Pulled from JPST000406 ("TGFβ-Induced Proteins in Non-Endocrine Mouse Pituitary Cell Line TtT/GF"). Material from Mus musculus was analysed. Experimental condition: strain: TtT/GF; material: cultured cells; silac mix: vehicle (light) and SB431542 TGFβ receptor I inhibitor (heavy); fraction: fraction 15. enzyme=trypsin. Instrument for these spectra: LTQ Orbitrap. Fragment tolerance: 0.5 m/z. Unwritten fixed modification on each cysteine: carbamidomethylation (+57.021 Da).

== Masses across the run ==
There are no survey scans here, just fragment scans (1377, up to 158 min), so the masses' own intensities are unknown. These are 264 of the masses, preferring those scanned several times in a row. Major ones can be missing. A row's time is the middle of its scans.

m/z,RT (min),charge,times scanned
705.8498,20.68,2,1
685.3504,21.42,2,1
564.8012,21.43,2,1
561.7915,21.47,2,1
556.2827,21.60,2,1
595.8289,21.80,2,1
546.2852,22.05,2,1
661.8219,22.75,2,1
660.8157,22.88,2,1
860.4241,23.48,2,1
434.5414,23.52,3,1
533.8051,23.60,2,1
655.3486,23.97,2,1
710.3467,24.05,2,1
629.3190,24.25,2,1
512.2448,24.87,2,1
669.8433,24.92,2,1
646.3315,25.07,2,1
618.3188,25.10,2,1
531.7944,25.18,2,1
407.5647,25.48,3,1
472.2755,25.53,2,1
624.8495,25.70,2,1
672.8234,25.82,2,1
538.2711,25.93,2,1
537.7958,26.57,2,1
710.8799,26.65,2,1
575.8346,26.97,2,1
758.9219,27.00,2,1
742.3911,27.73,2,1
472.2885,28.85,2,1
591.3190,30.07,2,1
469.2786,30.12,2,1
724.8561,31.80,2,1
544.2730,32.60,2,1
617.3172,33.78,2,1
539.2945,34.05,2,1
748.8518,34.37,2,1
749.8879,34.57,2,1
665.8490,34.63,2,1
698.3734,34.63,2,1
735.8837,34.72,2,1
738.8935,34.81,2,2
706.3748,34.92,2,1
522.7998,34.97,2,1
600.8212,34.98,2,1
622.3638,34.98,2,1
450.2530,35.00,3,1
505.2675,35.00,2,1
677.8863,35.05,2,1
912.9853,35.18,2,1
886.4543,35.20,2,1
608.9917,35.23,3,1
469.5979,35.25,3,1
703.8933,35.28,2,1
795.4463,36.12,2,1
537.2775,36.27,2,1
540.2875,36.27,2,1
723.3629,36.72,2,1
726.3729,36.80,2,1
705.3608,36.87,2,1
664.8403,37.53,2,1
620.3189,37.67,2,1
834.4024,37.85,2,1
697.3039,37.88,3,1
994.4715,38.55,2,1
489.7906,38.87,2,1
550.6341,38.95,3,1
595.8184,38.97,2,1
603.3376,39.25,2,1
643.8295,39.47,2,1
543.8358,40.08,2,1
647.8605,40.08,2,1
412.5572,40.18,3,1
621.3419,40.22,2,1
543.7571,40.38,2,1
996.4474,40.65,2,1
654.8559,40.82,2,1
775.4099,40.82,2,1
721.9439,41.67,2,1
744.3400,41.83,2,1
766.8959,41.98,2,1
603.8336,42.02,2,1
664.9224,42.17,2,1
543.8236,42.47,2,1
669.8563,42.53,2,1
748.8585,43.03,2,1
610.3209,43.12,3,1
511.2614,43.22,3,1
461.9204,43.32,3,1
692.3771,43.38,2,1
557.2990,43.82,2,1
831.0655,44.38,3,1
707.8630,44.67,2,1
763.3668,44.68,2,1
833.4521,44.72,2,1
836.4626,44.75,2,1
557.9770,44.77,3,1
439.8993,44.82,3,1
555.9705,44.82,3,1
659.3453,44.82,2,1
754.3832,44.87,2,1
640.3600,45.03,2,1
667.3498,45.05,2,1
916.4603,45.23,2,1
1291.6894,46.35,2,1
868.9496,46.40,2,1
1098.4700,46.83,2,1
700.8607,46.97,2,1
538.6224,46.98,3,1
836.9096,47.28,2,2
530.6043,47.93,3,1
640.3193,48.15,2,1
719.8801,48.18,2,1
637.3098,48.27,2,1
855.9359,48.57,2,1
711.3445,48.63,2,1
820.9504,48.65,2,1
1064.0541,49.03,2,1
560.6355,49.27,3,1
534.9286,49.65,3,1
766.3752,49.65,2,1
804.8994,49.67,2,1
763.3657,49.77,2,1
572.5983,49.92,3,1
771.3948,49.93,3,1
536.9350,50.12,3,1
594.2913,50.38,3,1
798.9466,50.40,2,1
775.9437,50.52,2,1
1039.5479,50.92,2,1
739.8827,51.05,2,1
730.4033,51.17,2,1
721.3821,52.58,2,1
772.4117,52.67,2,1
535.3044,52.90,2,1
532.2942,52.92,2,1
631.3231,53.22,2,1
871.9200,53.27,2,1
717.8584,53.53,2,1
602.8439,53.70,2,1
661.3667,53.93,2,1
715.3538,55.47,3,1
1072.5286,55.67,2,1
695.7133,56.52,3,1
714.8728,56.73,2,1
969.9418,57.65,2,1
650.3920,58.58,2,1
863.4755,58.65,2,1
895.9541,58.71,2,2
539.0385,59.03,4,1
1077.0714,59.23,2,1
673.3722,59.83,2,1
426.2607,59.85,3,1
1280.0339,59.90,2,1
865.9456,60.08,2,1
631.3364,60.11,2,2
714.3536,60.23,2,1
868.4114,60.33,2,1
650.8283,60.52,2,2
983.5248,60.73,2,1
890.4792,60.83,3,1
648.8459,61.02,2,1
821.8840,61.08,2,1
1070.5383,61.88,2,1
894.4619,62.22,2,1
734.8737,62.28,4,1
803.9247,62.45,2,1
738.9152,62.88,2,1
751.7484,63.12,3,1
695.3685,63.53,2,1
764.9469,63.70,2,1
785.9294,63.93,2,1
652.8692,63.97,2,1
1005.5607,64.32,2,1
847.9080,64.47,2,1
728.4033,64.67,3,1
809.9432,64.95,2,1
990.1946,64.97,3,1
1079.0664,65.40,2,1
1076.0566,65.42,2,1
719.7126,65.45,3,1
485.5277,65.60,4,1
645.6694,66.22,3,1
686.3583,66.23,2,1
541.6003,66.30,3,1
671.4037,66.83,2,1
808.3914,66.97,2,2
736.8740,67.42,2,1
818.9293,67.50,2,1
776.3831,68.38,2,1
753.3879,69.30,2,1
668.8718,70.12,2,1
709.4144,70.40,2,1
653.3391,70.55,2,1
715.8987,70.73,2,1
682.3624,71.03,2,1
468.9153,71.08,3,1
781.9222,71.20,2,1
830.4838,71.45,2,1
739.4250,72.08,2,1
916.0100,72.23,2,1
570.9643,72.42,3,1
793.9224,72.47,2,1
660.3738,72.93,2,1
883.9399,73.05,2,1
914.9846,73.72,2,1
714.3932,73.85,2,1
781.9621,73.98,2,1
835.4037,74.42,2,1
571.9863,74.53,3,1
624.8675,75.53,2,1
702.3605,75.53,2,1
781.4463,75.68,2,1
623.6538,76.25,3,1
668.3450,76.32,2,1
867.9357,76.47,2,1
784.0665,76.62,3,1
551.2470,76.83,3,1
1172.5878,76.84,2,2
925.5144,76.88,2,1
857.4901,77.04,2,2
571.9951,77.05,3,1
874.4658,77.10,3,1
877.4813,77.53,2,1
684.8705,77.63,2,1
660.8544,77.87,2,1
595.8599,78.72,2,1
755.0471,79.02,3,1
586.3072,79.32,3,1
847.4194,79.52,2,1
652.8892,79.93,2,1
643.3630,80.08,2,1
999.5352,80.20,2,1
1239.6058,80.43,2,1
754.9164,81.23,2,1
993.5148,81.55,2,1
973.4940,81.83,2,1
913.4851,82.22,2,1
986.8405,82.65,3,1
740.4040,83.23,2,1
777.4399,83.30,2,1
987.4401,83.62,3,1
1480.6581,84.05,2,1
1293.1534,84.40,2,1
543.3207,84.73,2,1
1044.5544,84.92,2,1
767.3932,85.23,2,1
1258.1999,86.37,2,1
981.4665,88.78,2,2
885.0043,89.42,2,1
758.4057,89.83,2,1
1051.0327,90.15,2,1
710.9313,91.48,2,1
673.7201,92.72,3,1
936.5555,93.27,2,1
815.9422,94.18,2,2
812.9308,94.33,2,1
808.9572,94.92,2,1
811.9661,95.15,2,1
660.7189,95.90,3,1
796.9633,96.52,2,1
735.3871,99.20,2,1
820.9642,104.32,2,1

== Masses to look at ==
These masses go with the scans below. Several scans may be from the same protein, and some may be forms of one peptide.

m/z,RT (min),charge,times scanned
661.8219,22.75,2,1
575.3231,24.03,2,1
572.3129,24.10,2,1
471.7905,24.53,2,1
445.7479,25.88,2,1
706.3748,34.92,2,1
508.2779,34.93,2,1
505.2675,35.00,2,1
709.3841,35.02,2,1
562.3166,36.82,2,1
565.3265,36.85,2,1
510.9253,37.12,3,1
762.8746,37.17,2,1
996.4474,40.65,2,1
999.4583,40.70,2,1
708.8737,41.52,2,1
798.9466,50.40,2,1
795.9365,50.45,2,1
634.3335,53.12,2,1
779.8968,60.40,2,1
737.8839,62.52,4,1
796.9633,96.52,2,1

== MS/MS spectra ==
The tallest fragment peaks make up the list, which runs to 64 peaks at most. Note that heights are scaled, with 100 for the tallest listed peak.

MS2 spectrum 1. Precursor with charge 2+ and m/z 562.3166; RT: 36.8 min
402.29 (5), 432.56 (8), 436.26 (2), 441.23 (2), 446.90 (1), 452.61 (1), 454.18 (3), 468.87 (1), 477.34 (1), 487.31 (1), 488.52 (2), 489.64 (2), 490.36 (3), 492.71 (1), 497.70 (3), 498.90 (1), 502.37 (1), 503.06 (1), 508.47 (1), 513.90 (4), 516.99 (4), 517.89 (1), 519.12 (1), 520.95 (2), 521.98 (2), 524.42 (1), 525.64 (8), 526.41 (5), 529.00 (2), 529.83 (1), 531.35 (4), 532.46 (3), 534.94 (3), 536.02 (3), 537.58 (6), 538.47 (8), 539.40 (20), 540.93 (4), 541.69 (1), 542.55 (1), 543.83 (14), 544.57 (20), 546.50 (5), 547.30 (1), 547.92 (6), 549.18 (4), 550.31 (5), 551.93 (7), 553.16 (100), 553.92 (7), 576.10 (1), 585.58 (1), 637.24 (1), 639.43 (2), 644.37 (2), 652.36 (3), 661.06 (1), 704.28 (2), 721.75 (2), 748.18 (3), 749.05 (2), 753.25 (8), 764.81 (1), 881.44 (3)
ID: ELQTLHNLR
Estimated probability: 99%
From: Kinesin-1 heavy chain (Kif5b, Q61768) (or a close relative)
Peak labels:
402.29,y3
454.18,b4-H2O
539.40,y4
553.16,parent-H2O++
652.36,y5
753.25,y6
881.44,y7

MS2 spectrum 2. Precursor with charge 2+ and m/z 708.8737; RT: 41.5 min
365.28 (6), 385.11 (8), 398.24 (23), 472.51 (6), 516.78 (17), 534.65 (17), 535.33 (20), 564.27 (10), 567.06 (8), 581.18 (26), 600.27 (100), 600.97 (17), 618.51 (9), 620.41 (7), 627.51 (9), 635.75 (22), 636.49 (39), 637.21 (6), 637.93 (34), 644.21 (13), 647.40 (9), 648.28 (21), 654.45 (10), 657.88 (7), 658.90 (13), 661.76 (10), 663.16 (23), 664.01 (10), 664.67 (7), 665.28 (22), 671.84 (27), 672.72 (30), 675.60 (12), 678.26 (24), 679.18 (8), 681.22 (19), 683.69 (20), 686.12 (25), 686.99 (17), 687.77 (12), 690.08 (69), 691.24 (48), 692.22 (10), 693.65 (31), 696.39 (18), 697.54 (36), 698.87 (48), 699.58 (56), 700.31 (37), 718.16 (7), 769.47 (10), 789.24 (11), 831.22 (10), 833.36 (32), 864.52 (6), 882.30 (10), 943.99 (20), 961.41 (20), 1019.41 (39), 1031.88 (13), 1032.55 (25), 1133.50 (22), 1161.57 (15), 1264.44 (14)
ID: AALEAQNALHNMK[Label:13C(6)]
Estimated probability: 99%
From: CUGBP Elav-like family member 1 (Celf1, P28659)
Peak labels:
385.11,b4
398.24,y3
516.78,y9++
535.33,y4
637.93,y11++
648.28,y5
681.22,b7-NH3
699.58,parent-H2O++
769.47,b8
833.36,y7
864.52,b9-H2O
882.30,b9
961.41,y8
1019.41,b10
1032.55,y9
1133.50,b11
1161.57,y10
1264.44,b12

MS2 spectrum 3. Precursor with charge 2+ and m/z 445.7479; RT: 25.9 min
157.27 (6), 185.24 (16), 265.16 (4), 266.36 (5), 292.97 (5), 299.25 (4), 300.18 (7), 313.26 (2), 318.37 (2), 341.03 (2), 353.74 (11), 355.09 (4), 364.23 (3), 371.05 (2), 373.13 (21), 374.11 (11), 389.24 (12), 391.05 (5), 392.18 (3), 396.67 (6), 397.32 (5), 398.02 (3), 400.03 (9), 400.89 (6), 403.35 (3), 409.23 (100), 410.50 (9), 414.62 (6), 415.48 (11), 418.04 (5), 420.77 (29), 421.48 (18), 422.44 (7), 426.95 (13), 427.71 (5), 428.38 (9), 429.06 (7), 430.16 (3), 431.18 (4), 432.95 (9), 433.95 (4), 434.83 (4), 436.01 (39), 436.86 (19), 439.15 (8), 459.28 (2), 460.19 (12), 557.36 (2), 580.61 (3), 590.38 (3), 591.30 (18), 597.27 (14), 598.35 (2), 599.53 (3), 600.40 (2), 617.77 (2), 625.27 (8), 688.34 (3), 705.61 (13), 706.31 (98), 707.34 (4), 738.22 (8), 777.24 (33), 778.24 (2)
ID: IADMGHLK[Label:13C(6)]
Estimated probability: 99%
From: Proliferating cell nuclear antigen (Pcna, P17918) (or a close relative)
Peak labels:
185.24,b2
266.36,y2
300.18,b3
353.74,y6++
389.24,y7++
403.35,y3
431.18,b4
460.19,y4
591.30,y5
597.27,a6
625.27,b6
688.34,y6-H2O
706.31,y6
707.34,y6 M+1
738.22,b7
777.24,y7
778.24,y7 M+1

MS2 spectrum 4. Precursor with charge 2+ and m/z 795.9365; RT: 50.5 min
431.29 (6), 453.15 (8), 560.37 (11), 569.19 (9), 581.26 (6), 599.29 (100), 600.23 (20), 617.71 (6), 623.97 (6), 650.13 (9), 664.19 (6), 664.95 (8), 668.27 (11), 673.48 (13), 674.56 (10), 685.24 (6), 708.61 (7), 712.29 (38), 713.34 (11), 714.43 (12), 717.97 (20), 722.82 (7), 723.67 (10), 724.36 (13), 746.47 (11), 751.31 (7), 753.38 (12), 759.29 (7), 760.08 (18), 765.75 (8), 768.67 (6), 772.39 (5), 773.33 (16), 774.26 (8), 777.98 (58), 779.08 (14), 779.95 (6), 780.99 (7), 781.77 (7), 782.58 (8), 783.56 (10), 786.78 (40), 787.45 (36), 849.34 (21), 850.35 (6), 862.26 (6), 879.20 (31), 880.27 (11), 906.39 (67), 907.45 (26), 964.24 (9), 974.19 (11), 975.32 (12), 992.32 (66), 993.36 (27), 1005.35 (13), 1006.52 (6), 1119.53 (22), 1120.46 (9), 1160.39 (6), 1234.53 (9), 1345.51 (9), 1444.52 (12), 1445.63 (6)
ID: VGSLDNVGHLPAGGAVK
Estimated probability: 99%
From: Microtubule-associated protein 4 (Map4, P27546)
Peak labels:
431.29,y5
560.37,y12++
569.19,b6-NH3
581.26,y7-H2O
599.29,y7
600.23,y7 M+1
617.71,y13++
668.27,b7-NH3
685.24,b7
712.29,y8
713.34,y8 M+1
717.97,y15++
722.82,b16++
724.36,b8-H2O
746.47,y16++
786.78,parent-H2O++
849.34,y9
850.35,y9 M+1
862.26,b9-NH3
879.20,b9
880.27,b9 M+1
906.39,y10
907.45,y10 M+1
975.32,b10-NH3
992.32,b10
993.36,b10 M+1
1005.35,y11
1006.52,y11 M+1
1119.53,y12
1120.46,y12 M+1
1160.39,b12
1234.53,y13
1345.51,b15
1444.52,b16
1445.63,b16 M+1

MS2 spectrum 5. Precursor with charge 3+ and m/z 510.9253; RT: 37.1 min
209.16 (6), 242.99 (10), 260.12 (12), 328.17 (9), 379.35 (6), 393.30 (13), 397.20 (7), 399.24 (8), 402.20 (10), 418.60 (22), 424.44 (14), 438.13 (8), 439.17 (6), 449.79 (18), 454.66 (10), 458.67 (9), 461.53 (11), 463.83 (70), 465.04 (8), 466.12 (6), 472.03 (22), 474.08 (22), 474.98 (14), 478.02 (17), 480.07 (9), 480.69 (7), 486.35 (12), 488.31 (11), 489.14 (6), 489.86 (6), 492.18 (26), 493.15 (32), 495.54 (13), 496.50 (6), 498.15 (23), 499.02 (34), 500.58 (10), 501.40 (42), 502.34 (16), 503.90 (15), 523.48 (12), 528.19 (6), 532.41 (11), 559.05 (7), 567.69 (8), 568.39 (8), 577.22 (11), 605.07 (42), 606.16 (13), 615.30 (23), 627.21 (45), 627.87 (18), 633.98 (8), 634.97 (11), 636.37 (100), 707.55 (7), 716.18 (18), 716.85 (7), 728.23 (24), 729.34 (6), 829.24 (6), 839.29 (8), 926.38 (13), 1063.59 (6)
ID: VCHAHPTLSEAFR[Label:13C(6)]
Estimated probability: 99%
From: Dihydrolipoyl dehydrogenase, mitochondrial (Dld, O08749)
Peak labels:
260.12,b2
328.17,y2
393.30,b7-H2O++
397.20,b3
399.24,y3
402.20,b7++
449.79,b8-H2O++
458.67,b8++
463.83,y8++
478.02,y12+++
493.15,b9-H2O++
528.19,y4
532.41,y9++
567.69,y10++
605.07,b5
606.16,b5 M+1
615.30,y5
627.21,y11-H2O++
636.37,y11++
716.18,y12++
728.23,y6
729.34,y6 M+1
829.24,y7
926.38,y8
1063.59,y9

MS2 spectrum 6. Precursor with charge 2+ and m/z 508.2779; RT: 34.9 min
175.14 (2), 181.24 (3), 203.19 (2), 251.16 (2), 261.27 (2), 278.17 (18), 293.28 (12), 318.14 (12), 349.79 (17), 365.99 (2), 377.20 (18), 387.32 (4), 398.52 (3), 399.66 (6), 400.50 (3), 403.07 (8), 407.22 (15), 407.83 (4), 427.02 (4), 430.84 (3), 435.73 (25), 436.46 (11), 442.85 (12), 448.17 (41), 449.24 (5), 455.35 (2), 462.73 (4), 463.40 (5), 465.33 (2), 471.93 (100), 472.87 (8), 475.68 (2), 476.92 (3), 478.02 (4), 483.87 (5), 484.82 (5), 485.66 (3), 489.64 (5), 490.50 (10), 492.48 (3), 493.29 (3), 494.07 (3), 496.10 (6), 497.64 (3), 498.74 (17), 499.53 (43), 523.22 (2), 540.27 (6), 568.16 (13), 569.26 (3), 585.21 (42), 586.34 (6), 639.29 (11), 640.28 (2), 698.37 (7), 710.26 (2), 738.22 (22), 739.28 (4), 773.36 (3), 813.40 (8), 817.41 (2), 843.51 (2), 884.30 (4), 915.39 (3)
ID: MADLHAVPR[Label:13C(6)]
Estimated probability: 99%
From: Dihydropyrimidinase-related protein 3 (Dpysl3, Q62188)
Peak labels:
278.17,y2
293.28,y5++
318.14,b3
349.79,y6++
377.20,y3
407.22,y7++
442.85,y8++
448.17,y4
449.24,y4 M+1
499.53,parent-H2O++
568.16,b5
569.26,b5 M+1
585.21,y5
586.34,y5 M+1
639.29,b6
640.28,b6 M+1
698.37,y6
710.26,a7
738.22,b7
739.28,b7 M+1
813.40,y7
817.41,b8-H2O

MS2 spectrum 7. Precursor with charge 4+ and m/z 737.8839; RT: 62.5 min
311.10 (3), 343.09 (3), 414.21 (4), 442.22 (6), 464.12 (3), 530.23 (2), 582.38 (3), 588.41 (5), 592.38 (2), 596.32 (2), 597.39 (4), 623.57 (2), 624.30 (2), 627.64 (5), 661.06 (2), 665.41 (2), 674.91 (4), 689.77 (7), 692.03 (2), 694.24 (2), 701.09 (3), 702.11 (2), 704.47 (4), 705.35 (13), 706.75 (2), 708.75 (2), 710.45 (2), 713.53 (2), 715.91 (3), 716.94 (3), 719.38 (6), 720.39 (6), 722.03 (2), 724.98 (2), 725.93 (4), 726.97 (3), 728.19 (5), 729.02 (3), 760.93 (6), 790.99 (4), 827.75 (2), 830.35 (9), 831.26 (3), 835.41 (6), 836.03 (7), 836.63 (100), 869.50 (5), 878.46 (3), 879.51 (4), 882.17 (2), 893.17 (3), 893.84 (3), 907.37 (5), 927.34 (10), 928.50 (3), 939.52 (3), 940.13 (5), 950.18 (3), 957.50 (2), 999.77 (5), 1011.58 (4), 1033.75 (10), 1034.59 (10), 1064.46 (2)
ID: MPNVPNTQPAIMK[Label:13C(6)]PTEEHPAYTQITK[Label:13C(6)]
Estimated probability: 99%
From: Secretory carrier-associated membrane protein 1 (Scamp1, Q8K021)
Peak labels:
343.09,b3
442.22,b4
596.32,y5
760.93,y13++
830.35,y7
831.26,y7 M+1
836.63,y22+++
878.46,b16++
882.17,b8
927.34,y8
928.50,y8 M+1
1011.58,b18++
1033.75,y18++

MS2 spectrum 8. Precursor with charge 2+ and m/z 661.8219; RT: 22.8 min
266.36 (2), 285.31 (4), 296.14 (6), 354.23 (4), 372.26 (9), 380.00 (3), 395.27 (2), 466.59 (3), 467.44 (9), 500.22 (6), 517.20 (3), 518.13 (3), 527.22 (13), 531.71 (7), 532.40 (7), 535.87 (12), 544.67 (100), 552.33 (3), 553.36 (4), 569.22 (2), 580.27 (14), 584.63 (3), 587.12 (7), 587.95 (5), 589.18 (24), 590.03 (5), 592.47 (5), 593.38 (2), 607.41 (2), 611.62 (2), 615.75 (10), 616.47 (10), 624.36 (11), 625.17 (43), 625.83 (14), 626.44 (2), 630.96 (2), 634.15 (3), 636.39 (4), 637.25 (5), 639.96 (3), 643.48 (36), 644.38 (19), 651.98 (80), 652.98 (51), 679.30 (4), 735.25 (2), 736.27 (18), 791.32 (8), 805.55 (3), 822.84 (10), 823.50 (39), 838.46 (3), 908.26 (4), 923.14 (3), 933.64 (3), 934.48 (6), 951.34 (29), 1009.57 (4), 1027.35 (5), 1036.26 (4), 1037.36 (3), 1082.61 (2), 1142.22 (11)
ID: YAHQSGFHVDR[Label:13C(6)]
Estimated probability: 99%
From: Isoleucine--tRNA ligase, cytoplasmic (Iars1, Q8BU30)
Peak labels:
296.14,y2
354.23,b3-H2O
372.26,b3
395.27,y3
467.44,y8-H2O++
500.22,b4
532.40,y4
535.87,y9-H2O++
544.67,y9++
569.22,b5-H2O
580.27,y10++
587.12,b5
679.30,y5
736.27,y6
791.32,b7
823.50,y7
934.48,y8-NH3
951.34,y8
1009.57,b9-H2O
1027.35,b9
1142.22,b10

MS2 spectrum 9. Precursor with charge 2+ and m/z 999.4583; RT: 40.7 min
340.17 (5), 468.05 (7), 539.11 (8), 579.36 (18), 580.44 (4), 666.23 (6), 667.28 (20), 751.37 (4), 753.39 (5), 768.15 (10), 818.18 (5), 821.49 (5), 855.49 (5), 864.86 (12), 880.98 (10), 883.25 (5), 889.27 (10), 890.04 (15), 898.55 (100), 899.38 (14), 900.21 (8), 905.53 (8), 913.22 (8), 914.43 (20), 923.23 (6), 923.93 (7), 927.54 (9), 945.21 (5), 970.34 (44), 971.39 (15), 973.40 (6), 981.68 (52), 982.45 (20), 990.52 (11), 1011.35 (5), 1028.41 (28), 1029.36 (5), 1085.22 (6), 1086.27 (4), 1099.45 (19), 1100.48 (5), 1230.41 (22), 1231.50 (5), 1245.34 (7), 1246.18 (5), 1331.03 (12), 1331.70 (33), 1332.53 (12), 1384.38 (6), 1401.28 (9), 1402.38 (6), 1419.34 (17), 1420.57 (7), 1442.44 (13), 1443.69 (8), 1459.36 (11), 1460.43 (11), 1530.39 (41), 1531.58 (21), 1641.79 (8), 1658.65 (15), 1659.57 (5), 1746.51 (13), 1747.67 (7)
ID: AMHQAQTMEGCSSPMVVK[Label:13C(6)]
Estimated probability: 99%
From: CUGBP Elav-like family member 1 (Celf1, P28659)
Peak labels:
340.17,b3
468.05,b4
539.11,b5
579.36,y5
580.44,y5 M+1
667.28,b6
751.37,b7-NH3
753.39,y7
768.15,b7
898.55,y16++
913.22,y8
970.34,y9
971.39,y9 M+1
990.52,parent-H2O++
1011.35,b9-NH3
1028.41,b9
1029.36,b9 M+1
1085.22,b10
1086.27,b10 M+1
1099.45,y10
1100.48,y10 M+1
1230.41,y11
1231.50,y11 M+1
1245.34,b11
1246.18,b11 M+1
1331.70,y12
1401.28,b13-H2O
1419.34,b13
1442.44,y13-NH3
1459.36,y13
1460.43,y13 M+1
1530.39,y14
1531.58,y14 M+1
1641.79,y15-NH3
1658.65,y15
1659.57,y15 M+1
1746.51,b16
1747.67,b16 M+1

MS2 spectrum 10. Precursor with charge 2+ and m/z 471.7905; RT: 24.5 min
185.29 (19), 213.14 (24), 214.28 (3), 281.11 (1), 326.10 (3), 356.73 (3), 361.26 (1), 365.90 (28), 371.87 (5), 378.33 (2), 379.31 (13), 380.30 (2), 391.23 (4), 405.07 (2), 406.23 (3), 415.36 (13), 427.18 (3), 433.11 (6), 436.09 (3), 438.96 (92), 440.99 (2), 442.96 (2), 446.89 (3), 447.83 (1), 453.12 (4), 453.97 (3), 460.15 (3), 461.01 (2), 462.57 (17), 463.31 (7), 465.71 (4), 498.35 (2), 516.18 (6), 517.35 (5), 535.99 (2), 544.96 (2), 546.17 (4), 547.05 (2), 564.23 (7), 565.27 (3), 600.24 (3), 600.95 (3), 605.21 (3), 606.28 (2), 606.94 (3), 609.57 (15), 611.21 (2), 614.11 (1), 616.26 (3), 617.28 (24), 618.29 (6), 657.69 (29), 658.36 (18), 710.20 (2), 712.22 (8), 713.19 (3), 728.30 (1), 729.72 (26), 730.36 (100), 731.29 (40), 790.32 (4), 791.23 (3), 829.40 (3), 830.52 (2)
ID: LVLTHPEK[Label:13C(6)]
Estimated probability: 99%
From: Protein disulfide-isomerase A4 (Pdia4, P08003)
Peak labels:
185.29,a2
213.14,b2
326.10,b3
365.90,y6++
379.31,y3
380.30,y3 M+1
415.36,y7++
427.18,b4
462.57,parent-H2O++
498.35,y4-H2O
516.18,y4
564.23,b5
565.27,b5 M+1
600.24,y5-NH3
617.28,y5
618.29,y5 M+1
712.22,y6-H2O
713.19,y6-H2O M+1
730.36,y6
731.29,y6 M+1
790.32,b7
791.23,b7 M+1
829.40,y7
830.52,y7 M+1

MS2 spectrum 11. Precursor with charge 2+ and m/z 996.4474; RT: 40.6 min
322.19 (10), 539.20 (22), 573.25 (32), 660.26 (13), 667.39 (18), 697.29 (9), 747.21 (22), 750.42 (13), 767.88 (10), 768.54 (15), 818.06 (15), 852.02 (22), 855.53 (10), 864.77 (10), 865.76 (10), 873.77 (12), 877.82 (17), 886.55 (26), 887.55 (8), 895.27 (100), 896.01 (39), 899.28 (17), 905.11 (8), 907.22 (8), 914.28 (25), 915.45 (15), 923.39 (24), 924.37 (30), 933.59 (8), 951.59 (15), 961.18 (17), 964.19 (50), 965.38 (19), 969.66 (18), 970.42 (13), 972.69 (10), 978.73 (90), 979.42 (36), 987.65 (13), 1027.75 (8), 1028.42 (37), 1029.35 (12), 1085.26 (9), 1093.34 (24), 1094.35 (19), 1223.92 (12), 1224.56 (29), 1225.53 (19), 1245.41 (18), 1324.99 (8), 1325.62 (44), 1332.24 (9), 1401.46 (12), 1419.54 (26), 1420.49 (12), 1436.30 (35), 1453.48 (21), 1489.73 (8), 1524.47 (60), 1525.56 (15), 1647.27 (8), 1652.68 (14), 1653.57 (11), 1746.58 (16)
Against scan 9, this peptide measures about 6.02 Da lighter. Recurring here: scan 9's b5, b6, b9, b10, b11, b13 and b16. Moved by the same mass: scan 9's y5 to 573.25, y7 to 747.21, y8 to 907.22, y9 to 964.19, y10 to 1093.34.
ID: AMHQAQTMEGCSSPMVVK
Estimated probability: 99%
From: CUGBP Elav-like family member 1 (Celf1, P28659)
Peak labels:
322.19,b3-H2O
539.20,b5
573.25,y5
660.26,y6
667.39,b6
747.21,y7
895.27,y16++
899.28,b8
907.22,y8
923.39,b17++
961.18,y17++
964.19,y9
965.38,y9 M+1
987.65,parent-H2O++
1028.42,b9
1029.35,b9 M+1
1085.26,b10
1093.34,y10
1094.35,y10 M+1
1224.56,y11
1225.53,y11 M+1
1245.41,b11
1325.62,y12
1332.24,b12
1401.46,b13-H2O
1419.54,b13
1420.49,b13 M+1
1453.48,y13
1524.47,y14
1525.56,y14 M+1
1647.27,b15
1652.68,y15
1653.57,y15 M+1
1746.58,b16

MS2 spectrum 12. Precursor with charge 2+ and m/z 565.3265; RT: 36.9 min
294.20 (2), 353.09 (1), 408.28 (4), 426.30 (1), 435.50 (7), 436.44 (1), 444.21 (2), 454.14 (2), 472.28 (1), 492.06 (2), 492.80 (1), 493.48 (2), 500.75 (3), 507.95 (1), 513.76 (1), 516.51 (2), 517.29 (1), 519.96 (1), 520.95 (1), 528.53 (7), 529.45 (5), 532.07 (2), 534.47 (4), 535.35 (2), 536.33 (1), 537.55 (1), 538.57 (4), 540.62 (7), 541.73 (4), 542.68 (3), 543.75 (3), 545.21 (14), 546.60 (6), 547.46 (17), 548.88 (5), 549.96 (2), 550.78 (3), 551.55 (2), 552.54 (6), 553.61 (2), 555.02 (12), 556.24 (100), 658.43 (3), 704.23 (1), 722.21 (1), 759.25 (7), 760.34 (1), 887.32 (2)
Against scan 1, the neutral mass is about 6.02 Da heavier. Moved by the same mass: that scan's y3 to 408.28, y4 to 545.21, y5 to 658.43, y6 to 759.25, y7 to 887.32.
ID: ELQTLHNLR[Label:13C(6)]
Estimated probability: 99%
From: Kinesin-1 heavy chain (Kif5b, Q61768) (or a close relative)
Peak labels:
408.28,y3
500.75,y8++
545.21,y4
556.24,parent-H2O++
658.43,y5
759.25,y6
760.34,y6 M+1
887.32,y7

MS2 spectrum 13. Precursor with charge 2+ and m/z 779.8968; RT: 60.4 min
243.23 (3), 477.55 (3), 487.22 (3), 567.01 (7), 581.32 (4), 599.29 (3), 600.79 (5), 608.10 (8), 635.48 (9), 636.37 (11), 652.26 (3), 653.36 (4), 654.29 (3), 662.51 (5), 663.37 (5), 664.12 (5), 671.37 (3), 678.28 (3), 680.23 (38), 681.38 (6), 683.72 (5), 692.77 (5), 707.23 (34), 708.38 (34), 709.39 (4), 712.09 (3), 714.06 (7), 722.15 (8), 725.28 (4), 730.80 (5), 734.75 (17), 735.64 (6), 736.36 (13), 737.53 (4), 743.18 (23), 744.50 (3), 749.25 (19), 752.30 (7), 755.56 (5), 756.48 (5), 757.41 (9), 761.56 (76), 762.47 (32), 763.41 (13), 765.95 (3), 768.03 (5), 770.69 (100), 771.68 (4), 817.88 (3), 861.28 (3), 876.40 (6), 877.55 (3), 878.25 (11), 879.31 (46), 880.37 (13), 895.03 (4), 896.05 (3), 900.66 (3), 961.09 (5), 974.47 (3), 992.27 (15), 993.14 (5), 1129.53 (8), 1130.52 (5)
ID: GQMLHIPTMENGPK[Label:13C(6)]
Estimated probability: 50%
From: Branched-chain-amino-acid aminotransferase, cytosolic (Bcat1, P24288), if the peptide is right
Peak labels:
567.01,b5
652.26,a6
664.12,y6-NH3
680.23,b6
749.25,a7
770.69,parent-H2O++
878.25,b8
879.31,y8
880.37,y8 M+1
974.47,y9-H2O
992.27,y9 or b9-NH3
1129.53,y10
1130.52,y10 M+1

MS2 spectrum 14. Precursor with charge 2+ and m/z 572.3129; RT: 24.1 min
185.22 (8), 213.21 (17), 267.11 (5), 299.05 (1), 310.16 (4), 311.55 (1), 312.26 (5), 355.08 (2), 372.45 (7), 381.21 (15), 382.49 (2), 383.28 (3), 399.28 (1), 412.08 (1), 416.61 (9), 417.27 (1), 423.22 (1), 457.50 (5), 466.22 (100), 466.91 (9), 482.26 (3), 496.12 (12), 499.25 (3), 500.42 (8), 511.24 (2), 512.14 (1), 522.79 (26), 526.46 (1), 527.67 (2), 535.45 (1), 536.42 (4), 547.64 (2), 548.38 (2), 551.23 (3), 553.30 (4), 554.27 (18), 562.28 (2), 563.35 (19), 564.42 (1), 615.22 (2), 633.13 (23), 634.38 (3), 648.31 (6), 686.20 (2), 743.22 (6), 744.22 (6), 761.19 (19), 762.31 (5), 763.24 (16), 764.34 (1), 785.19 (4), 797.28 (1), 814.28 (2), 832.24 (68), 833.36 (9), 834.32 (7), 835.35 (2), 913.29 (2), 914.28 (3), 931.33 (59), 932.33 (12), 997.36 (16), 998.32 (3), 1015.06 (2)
ID: VLVAQHDAYK
Estimated probability: 99%
From: Electron transfer flavoprotein subunit alpha, mitochondrial (Etfa, Q99LC5)
Peak labels:
213.21,b2
310.16,y2
312.26,b3
381.21,y3 or y6++
383.28,b4
416.61,y7++
466.22,y8++
496.12,y4
511.24,b5
522.79,y9++
563.35,parent-H2O++
615.22,y5-H2O
633.13,y5
648.31,b6
743.22,y6-H2O
744.22,y6-NH3
761.19,y6
762.31,y6 M+1
763.24,b7
764.34,b7 M+1
814.28,y7-H2O
832.24,y7
833.36,y7 M+1
834.32,b8
835.35,b8 M+1
913.29,y8-H2O
914.28,y8-NH3
931.33,y8
932.33,y8 M+1
997.36,b9
998.32,b9 M+1

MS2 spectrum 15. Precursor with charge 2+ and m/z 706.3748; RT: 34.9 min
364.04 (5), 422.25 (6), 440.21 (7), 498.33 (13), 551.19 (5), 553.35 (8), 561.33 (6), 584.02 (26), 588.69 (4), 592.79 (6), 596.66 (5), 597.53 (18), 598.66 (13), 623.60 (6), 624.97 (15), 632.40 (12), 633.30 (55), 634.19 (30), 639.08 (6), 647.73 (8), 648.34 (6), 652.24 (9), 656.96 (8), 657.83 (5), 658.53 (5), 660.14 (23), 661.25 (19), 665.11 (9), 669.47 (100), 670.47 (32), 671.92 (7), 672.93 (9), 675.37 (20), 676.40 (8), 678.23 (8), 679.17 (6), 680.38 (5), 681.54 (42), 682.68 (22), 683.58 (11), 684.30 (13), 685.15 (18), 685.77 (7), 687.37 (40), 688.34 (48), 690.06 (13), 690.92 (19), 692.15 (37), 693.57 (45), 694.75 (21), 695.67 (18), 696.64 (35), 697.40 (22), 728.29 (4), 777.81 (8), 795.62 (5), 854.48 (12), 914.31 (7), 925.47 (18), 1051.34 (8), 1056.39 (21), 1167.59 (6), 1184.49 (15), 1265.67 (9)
ID: VQQMAEQVHTLK
Estimated probability: 99%
From: Golgin subfamily A member 2 (Golga2, Q921M4)
Peak labels:
498.33,y4
592.79,y10++
597.53,y5
633.30,b11++
656.96,y11++
687.37,b6
854.48,y7
914.31,b8
925.47,y8
1051.34,b9
1056.39,y9
1167.59,y10-NH3
1184.49,y10
1265.67,b11

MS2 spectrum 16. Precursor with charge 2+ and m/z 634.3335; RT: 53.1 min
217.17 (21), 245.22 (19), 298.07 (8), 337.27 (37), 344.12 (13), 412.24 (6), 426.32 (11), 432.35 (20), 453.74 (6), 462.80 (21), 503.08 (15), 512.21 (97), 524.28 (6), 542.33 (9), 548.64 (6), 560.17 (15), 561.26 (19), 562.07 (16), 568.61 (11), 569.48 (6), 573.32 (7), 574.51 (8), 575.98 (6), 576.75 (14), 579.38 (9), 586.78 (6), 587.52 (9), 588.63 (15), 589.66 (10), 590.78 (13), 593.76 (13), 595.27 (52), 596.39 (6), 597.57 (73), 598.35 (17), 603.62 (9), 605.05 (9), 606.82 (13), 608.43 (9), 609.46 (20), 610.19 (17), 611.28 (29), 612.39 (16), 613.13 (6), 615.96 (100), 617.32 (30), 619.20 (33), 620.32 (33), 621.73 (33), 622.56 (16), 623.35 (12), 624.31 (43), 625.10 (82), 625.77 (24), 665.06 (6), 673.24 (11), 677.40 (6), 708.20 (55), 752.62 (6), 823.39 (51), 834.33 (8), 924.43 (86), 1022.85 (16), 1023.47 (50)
ID: MIVTDIYNHR[Label:13C(6)]
Estimated probability: 99%
From: Ubiquitin carboxyl-terminal hydrolase 15 (Usp15, Q8R5H1)
Peak labels:
217.17,a2
245.22,b2
344.12,b3
412.24,y6++
432.35,y3
453.74,y7-H2O++
462.80,y7++
512.21,y8++
542.33,b5-H2O
560.17,b5
595.27,y4
596.39,y4 M+1
625.10,parent-H2O++
673.24,b6
708.20,y5
823.39,y6
924.43,y7
1023.47,y8

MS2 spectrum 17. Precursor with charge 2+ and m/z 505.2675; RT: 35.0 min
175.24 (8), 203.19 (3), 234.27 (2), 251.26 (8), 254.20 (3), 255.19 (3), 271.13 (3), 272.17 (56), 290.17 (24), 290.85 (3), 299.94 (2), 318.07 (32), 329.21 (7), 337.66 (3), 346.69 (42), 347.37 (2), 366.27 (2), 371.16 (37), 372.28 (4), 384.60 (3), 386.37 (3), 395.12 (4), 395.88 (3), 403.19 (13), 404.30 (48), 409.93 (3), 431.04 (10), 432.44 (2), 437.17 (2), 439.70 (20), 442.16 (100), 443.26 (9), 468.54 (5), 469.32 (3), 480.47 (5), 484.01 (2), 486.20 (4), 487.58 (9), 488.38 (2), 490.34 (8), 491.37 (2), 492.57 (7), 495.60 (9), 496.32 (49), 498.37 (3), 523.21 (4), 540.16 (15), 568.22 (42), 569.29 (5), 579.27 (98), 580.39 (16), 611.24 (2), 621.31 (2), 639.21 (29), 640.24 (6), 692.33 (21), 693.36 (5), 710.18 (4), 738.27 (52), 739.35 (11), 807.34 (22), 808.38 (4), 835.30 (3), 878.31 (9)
Compared with scan 6, the neutral mass is about 6.02 Da lighter. The peaks in common include scan 6's b3, b5, b6 and b7. Shifted by that mass: that scan's y2 to 272.17, y3 to 371.16, y4 to 442.16, y5 to 579.27, y6 to 692.33.
ID: MADLHAVPR
Estimated probability: 99%
From: Dihydropyrimidinase-related protein 3 (Dpysl3, Q62188)
Peak labels:
272.17,y2
290.17,y5++ or a3
299.94,b3-H2O
318.07,b3
346.69,y6++
371.16,y3
372.28,y3 M+1
404.30,y7++
431.04,b4
439.70,y8++
442.16,y4
443.26,y4 M+1
496.32,parent-H2O++
540.16,a5
568.22,b5
569.29,b5 M+1
579.27,y5
580.39,y5 M+1
611.24,a6
639.21,b6
640.24,b6 M+1
692.33,y6
693.36,y6 M+1
738.27,b7
739.35,b7 M+1
807.34,y7
808.38,y7 M+1
835.30,b8
878.31,y8

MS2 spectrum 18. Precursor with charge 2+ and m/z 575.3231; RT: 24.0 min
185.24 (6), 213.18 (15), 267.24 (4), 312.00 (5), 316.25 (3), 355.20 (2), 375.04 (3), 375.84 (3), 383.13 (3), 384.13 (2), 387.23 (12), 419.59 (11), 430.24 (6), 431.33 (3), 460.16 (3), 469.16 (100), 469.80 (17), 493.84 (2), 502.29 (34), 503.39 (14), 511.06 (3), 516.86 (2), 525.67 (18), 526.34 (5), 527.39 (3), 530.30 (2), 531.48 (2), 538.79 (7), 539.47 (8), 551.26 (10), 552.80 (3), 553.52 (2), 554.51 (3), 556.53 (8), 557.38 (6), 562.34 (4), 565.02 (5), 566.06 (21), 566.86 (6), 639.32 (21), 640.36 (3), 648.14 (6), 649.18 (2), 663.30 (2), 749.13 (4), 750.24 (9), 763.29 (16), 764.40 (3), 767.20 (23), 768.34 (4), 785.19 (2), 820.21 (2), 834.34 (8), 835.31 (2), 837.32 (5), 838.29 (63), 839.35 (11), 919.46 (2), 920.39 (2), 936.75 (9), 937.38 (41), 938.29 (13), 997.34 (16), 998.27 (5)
Against scan 14, the neutral mass is about 6.02 Da heavier. Recurring here: that scan's b2, b3, b4, b6, b7, b8 and b9. Moved by the same mass, divided by the ion's charge: that scan's y4 to 502.29, y5 to 639.32, y6 to 767.20, y7 to 838.29, y7++ to 419.59.
ID: VLVAQHDAYK[Label:13C(6)]
Estimated probability: 99%
From: Electron transfer flavoprotein subunit alpha, mitochondrial (Etfa, Q99LC5)
Peak labels:
213.18,b2
312.00,b3
355.20,a4
383.13,b4
387.23,y3
419.59,y7++
469.16,y8++
502.29,y4
503.39,y4 M+1
525.67,y9++
566.06,parent-H2O++
639.32,y5
640.36,y5 M+1
648.14,b6
649.18,b6 M+1
750.24,y6-NH3
763.29,b7
764.40,b7 M+1
767.20,y6
768.34,y6 M+1
834.34,b8
835.31,b8 M+1
838.29,y7
839.35,y7 M+1
919.46,y8-H2O
937.38,y8
938.29,y8 M+1
997.34,b9
998.27,b9 M+1

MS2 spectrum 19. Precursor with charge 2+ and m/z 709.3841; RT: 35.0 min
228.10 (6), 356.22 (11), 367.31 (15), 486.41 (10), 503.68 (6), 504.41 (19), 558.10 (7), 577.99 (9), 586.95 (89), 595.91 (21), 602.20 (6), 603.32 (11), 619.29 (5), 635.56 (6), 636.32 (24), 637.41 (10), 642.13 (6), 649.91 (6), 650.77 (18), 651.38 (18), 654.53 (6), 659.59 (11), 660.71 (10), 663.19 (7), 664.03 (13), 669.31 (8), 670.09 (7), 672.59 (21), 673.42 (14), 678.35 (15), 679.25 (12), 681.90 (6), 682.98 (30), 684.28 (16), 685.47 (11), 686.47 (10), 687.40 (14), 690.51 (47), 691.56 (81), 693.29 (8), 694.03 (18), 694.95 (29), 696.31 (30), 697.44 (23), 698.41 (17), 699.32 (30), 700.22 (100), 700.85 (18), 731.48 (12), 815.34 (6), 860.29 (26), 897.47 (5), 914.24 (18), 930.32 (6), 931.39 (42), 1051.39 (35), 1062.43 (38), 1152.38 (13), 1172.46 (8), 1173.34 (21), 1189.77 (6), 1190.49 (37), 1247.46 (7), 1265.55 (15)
Relative to scan 15, the neutral mass is about 6.02 Da heavier. Shared peaks include that scan's b8, b9 and b11. Moved by the same mass: that scan's y5 to 603.32, y7 to 860.29, y8 to 931.39, y9 to 1062.43, y10 to 1190.49.
ID: VQQMAEQVHTLK[Label:13C(6)]
Estimated probability: 99%
From: Golgin subfamily A member 2 (Golga2, Q921M4)
Peak labels:
228.10,b2
558.10,b5
595.91,y10++
603.32,y5
669.31,b6-H2O
700.22,parent-H2O++
815.34,b7
860.29,y7
914.24,b8
931.39,y8
1051.39,b9
1062.43,y9
1152.38,b10
1172.46,y10-H2O
1190.49,y10
1247.46,b11-H2O
1265.55,b11

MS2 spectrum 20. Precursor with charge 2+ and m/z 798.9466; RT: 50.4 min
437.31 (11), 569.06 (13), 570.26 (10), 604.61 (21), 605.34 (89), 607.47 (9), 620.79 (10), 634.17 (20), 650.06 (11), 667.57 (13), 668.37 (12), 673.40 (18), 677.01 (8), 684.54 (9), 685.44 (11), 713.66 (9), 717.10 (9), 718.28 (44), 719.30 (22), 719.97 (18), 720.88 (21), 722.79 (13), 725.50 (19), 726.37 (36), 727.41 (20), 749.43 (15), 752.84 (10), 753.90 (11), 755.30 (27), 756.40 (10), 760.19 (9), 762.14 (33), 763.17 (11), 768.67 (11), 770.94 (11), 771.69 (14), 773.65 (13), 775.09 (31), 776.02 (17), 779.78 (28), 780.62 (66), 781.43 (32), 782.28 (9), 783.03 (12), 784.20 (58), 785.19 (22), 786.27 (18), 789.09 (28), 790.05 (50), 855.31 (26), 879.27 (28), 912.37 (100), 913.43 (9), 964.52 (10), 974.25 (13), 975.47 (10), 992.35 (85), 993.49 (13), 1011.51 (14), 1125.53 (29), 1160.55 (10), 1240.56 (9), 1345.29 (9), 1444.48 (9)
Against scan 4, this peptide measures about 6.02 Da heavier. Recurring here: that scan's b9, b10, b12 and b16. Moved by the same mass: scan 4's y7 to 605.34, y8 to 718.28, y9 to 855.31, y10 to 912.37, y11 to 1011.51.
ID: VGSLDNVGHLPAGGAVK[Label:13C(6)]
Estimated probability: 99%
From: Microtubule-associated protein 4 (Map4, P27546)
Peak labels:
569.06,b6-NH3
605.34,y7
620.79,y13++
673.40,b15++
718.28,y8
719.30,y8 M+1
720.88,y15++
749.43,y16++
790.05,parent-H2O++
855.31,y9
879.27,b9
912.37,y10
913.43,y10 M+1
992.35,b10
993.49,b10 M+1
1011.51,y11
1125.53,y12
1160.55,b12
1240.56,y13
1444.48,b16

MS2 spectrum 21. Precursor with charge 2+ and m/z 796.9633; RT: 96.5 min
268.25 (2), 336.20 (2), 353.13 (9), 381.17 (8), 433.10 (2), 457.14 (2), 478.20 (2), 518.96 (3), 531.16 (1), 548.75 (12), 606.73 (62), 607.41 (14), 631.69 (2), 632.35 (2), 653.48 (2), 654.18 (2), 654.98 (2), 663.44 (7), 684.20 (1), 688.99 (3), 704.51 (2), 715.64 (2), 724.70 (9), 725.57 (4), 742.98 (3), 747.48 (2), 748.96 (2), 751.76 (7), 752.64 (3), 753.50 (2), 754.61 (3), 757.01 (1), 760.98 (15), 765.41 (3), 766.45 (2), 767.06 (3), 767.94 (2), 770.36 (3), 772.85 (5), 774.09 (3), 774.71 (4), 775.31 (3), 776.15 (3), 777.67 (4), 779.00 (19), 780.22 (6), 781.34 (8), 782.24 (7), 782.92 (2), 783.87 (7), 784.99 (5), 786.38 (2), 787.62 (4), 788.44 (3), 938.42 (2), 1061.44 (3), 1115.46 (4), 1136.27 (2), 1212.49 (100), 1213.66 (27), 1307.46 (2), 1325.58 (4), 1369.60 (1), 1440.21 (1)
ID: GPILPPESFVVLYR[Label:13C(6)]
Estimated probability: 65%
From: Procollagen C-endopeptidase enhancer 1 (Pcolce, Q61398), if the peptide is right
Peak labels:
268.25,b3
353.13,a4
381.17,b4
457.14,y3
606.73,y10++
663.44,y11++
1115.46,y9
1212.49,y10
1213.66,y10 M+1
1307.46,y11-H2O
1325.58,y11

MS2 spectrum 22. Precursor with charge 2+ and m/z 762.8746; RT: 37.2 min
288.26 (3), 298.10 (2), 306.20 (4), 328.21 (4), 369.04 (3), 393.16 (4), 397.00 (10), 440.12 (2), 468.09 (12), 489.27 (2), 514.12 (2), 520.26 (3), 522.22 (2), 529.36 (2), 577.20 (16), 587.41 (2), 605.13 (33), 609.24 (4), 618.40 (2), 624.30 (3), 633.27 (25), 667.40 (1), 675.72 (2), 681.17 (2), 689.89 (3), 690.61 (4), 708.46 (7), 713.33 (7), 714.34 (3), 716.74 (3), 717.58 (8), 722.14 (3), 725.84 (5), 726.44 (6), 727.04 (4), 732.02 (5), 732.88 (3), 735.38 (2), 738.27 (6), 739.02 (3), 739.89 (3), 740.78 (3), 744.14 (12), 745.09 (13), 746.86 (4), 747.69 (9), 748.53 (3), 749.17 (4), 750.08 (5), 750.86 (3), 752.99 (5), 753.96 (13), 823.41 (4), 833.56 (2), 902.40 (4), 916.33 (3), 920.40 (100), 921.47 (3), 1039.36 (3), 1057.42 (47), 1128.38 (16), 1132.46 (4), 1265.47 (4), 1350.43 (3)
Compared with scan 5, the neutral mass is about 6.02 Da lighter. Shared peaks include scan 5's b3 and b5. Moved by the same mass: that scan's y3 to 393.16, y4 to 522.22, y5 to 609.24, y7 to 823.41, y8 to 920.40.
ID: VCHAHPTLSEAFR
Estimated probability: 99%
From: Dihydrolipoyl dehydrogenase, mitochondrial (Dld, O08749)
Peak labels:
369.04,a3
393.16,y3
397.00,b3
440.12,a4
468.09,b4
522.22,y4
529.36,y9++
577.20,a5
605.13,b5
609.24,y5
633.27,y11++
713.33,y12++
753.96,parent-H2O++
823.41,y7
902.40,y8-H2O
916.33,b8
920.40,y8
921.47,y8 M+1
1039.36,y9-H2O
1057.42,y9
1128.38,y10
1132.46,b10
1265.47,y11
1350.43,b12

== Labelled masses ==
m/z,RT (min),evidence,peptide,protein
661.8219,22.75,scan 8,YAHQSGFHVDR[Label:13C(6)],Iars1
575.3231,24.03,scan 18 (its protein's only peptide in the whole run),VLVAQHDAYK[Label:13C(6)],Etfa (rests on one peptide)
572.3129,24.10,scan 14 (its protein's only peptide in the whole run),VLVAQHDAYK,Etfa (rests on one peptide)
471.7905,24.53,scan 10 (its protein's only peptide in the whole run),LVLTHPEK[Label:13C(6)],Pdia4 (rests on one peptide)
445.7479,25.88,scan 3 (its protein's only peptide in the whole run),IADMGHLK[Label:13C(6)],Pcna (or a close relative) (rests on one peptide)
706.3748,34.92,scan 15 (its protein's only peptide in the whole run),VQQMAEQVHTLK,Golga2 (rests on one peptide)
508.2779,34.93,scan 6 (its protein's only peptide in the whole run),MADLHAVPR[Label:13C(6)],Dpysl3 (rests on one peptide)
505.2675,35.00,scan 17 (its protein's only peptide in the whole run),MADLHAVPR,Dpysl3 (rests on one peptide)
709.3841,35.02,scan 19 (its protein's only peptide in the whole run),VQQMAEQVHTLK[Label:13C(6)],Golga2 (rests on one peptide)
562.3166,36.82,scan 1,ELQTLHNLR,Kif5b (or a close relative)
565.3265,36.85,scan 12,ELQTLHNLR[Label:13C(6)],Kif5b (or a close relative)
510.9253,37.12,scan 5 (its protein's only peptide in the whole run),VCHAHPTLSEAFR[Label:13C(6)],Dld (rests on one peptide)
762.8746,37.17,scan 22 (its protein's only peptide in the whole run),VCHAHPTLSEAFR,Dld (rests on one peptide)
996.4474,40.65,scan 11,AMHQAQTMEGCSSPMVVK,Celf1
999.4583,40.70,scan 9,AMHQAQTMEGCSSPMVVK[Label:13C(6)],Celf1
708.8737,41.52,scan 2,AALEAQNALHNMK[Label:13C(6)],Celf1
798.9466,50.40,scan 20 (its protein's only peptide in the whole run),VGSLDNVGHLPAGGAVK[Label:13C(6)],Map4 (rests on one peptide)
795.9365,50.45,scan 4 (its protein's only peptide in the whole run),VGSLDNVGHLPAGGAVK,Map4 (rests on one peptide)
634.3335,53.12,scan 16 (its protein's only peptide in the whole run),MIVTDIYNHR[Label:13C(6)],Usp15 (rests on one peptide)
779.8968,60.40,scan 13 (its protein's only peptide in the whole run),GQMLHIPTMENGPK[Label:13C(6)] (uncertain),"Bcat1, if the peptide is right (rests on one peptide)"
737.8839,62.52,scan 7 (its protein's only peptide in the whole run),MPNVPNTQPAIMK[Label:13C(6)]PTEEHPAYTQITK[Label:13C(6)],Scamp1 (rests on one peptide)
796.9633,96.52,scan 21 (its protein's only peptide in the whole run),GPILPPESFVVLYR[Label:13C(6)] (uncertain),"Pcolce, if the peptide is right (rests on one peptide)"

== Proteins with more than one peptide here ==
- Scans 2, 9 and 11: 2 peptides of CUGBP Elav-like family member 1 (Celf1, P28659). These scans cover residues 71-83 and 167-184 of its 486 residues.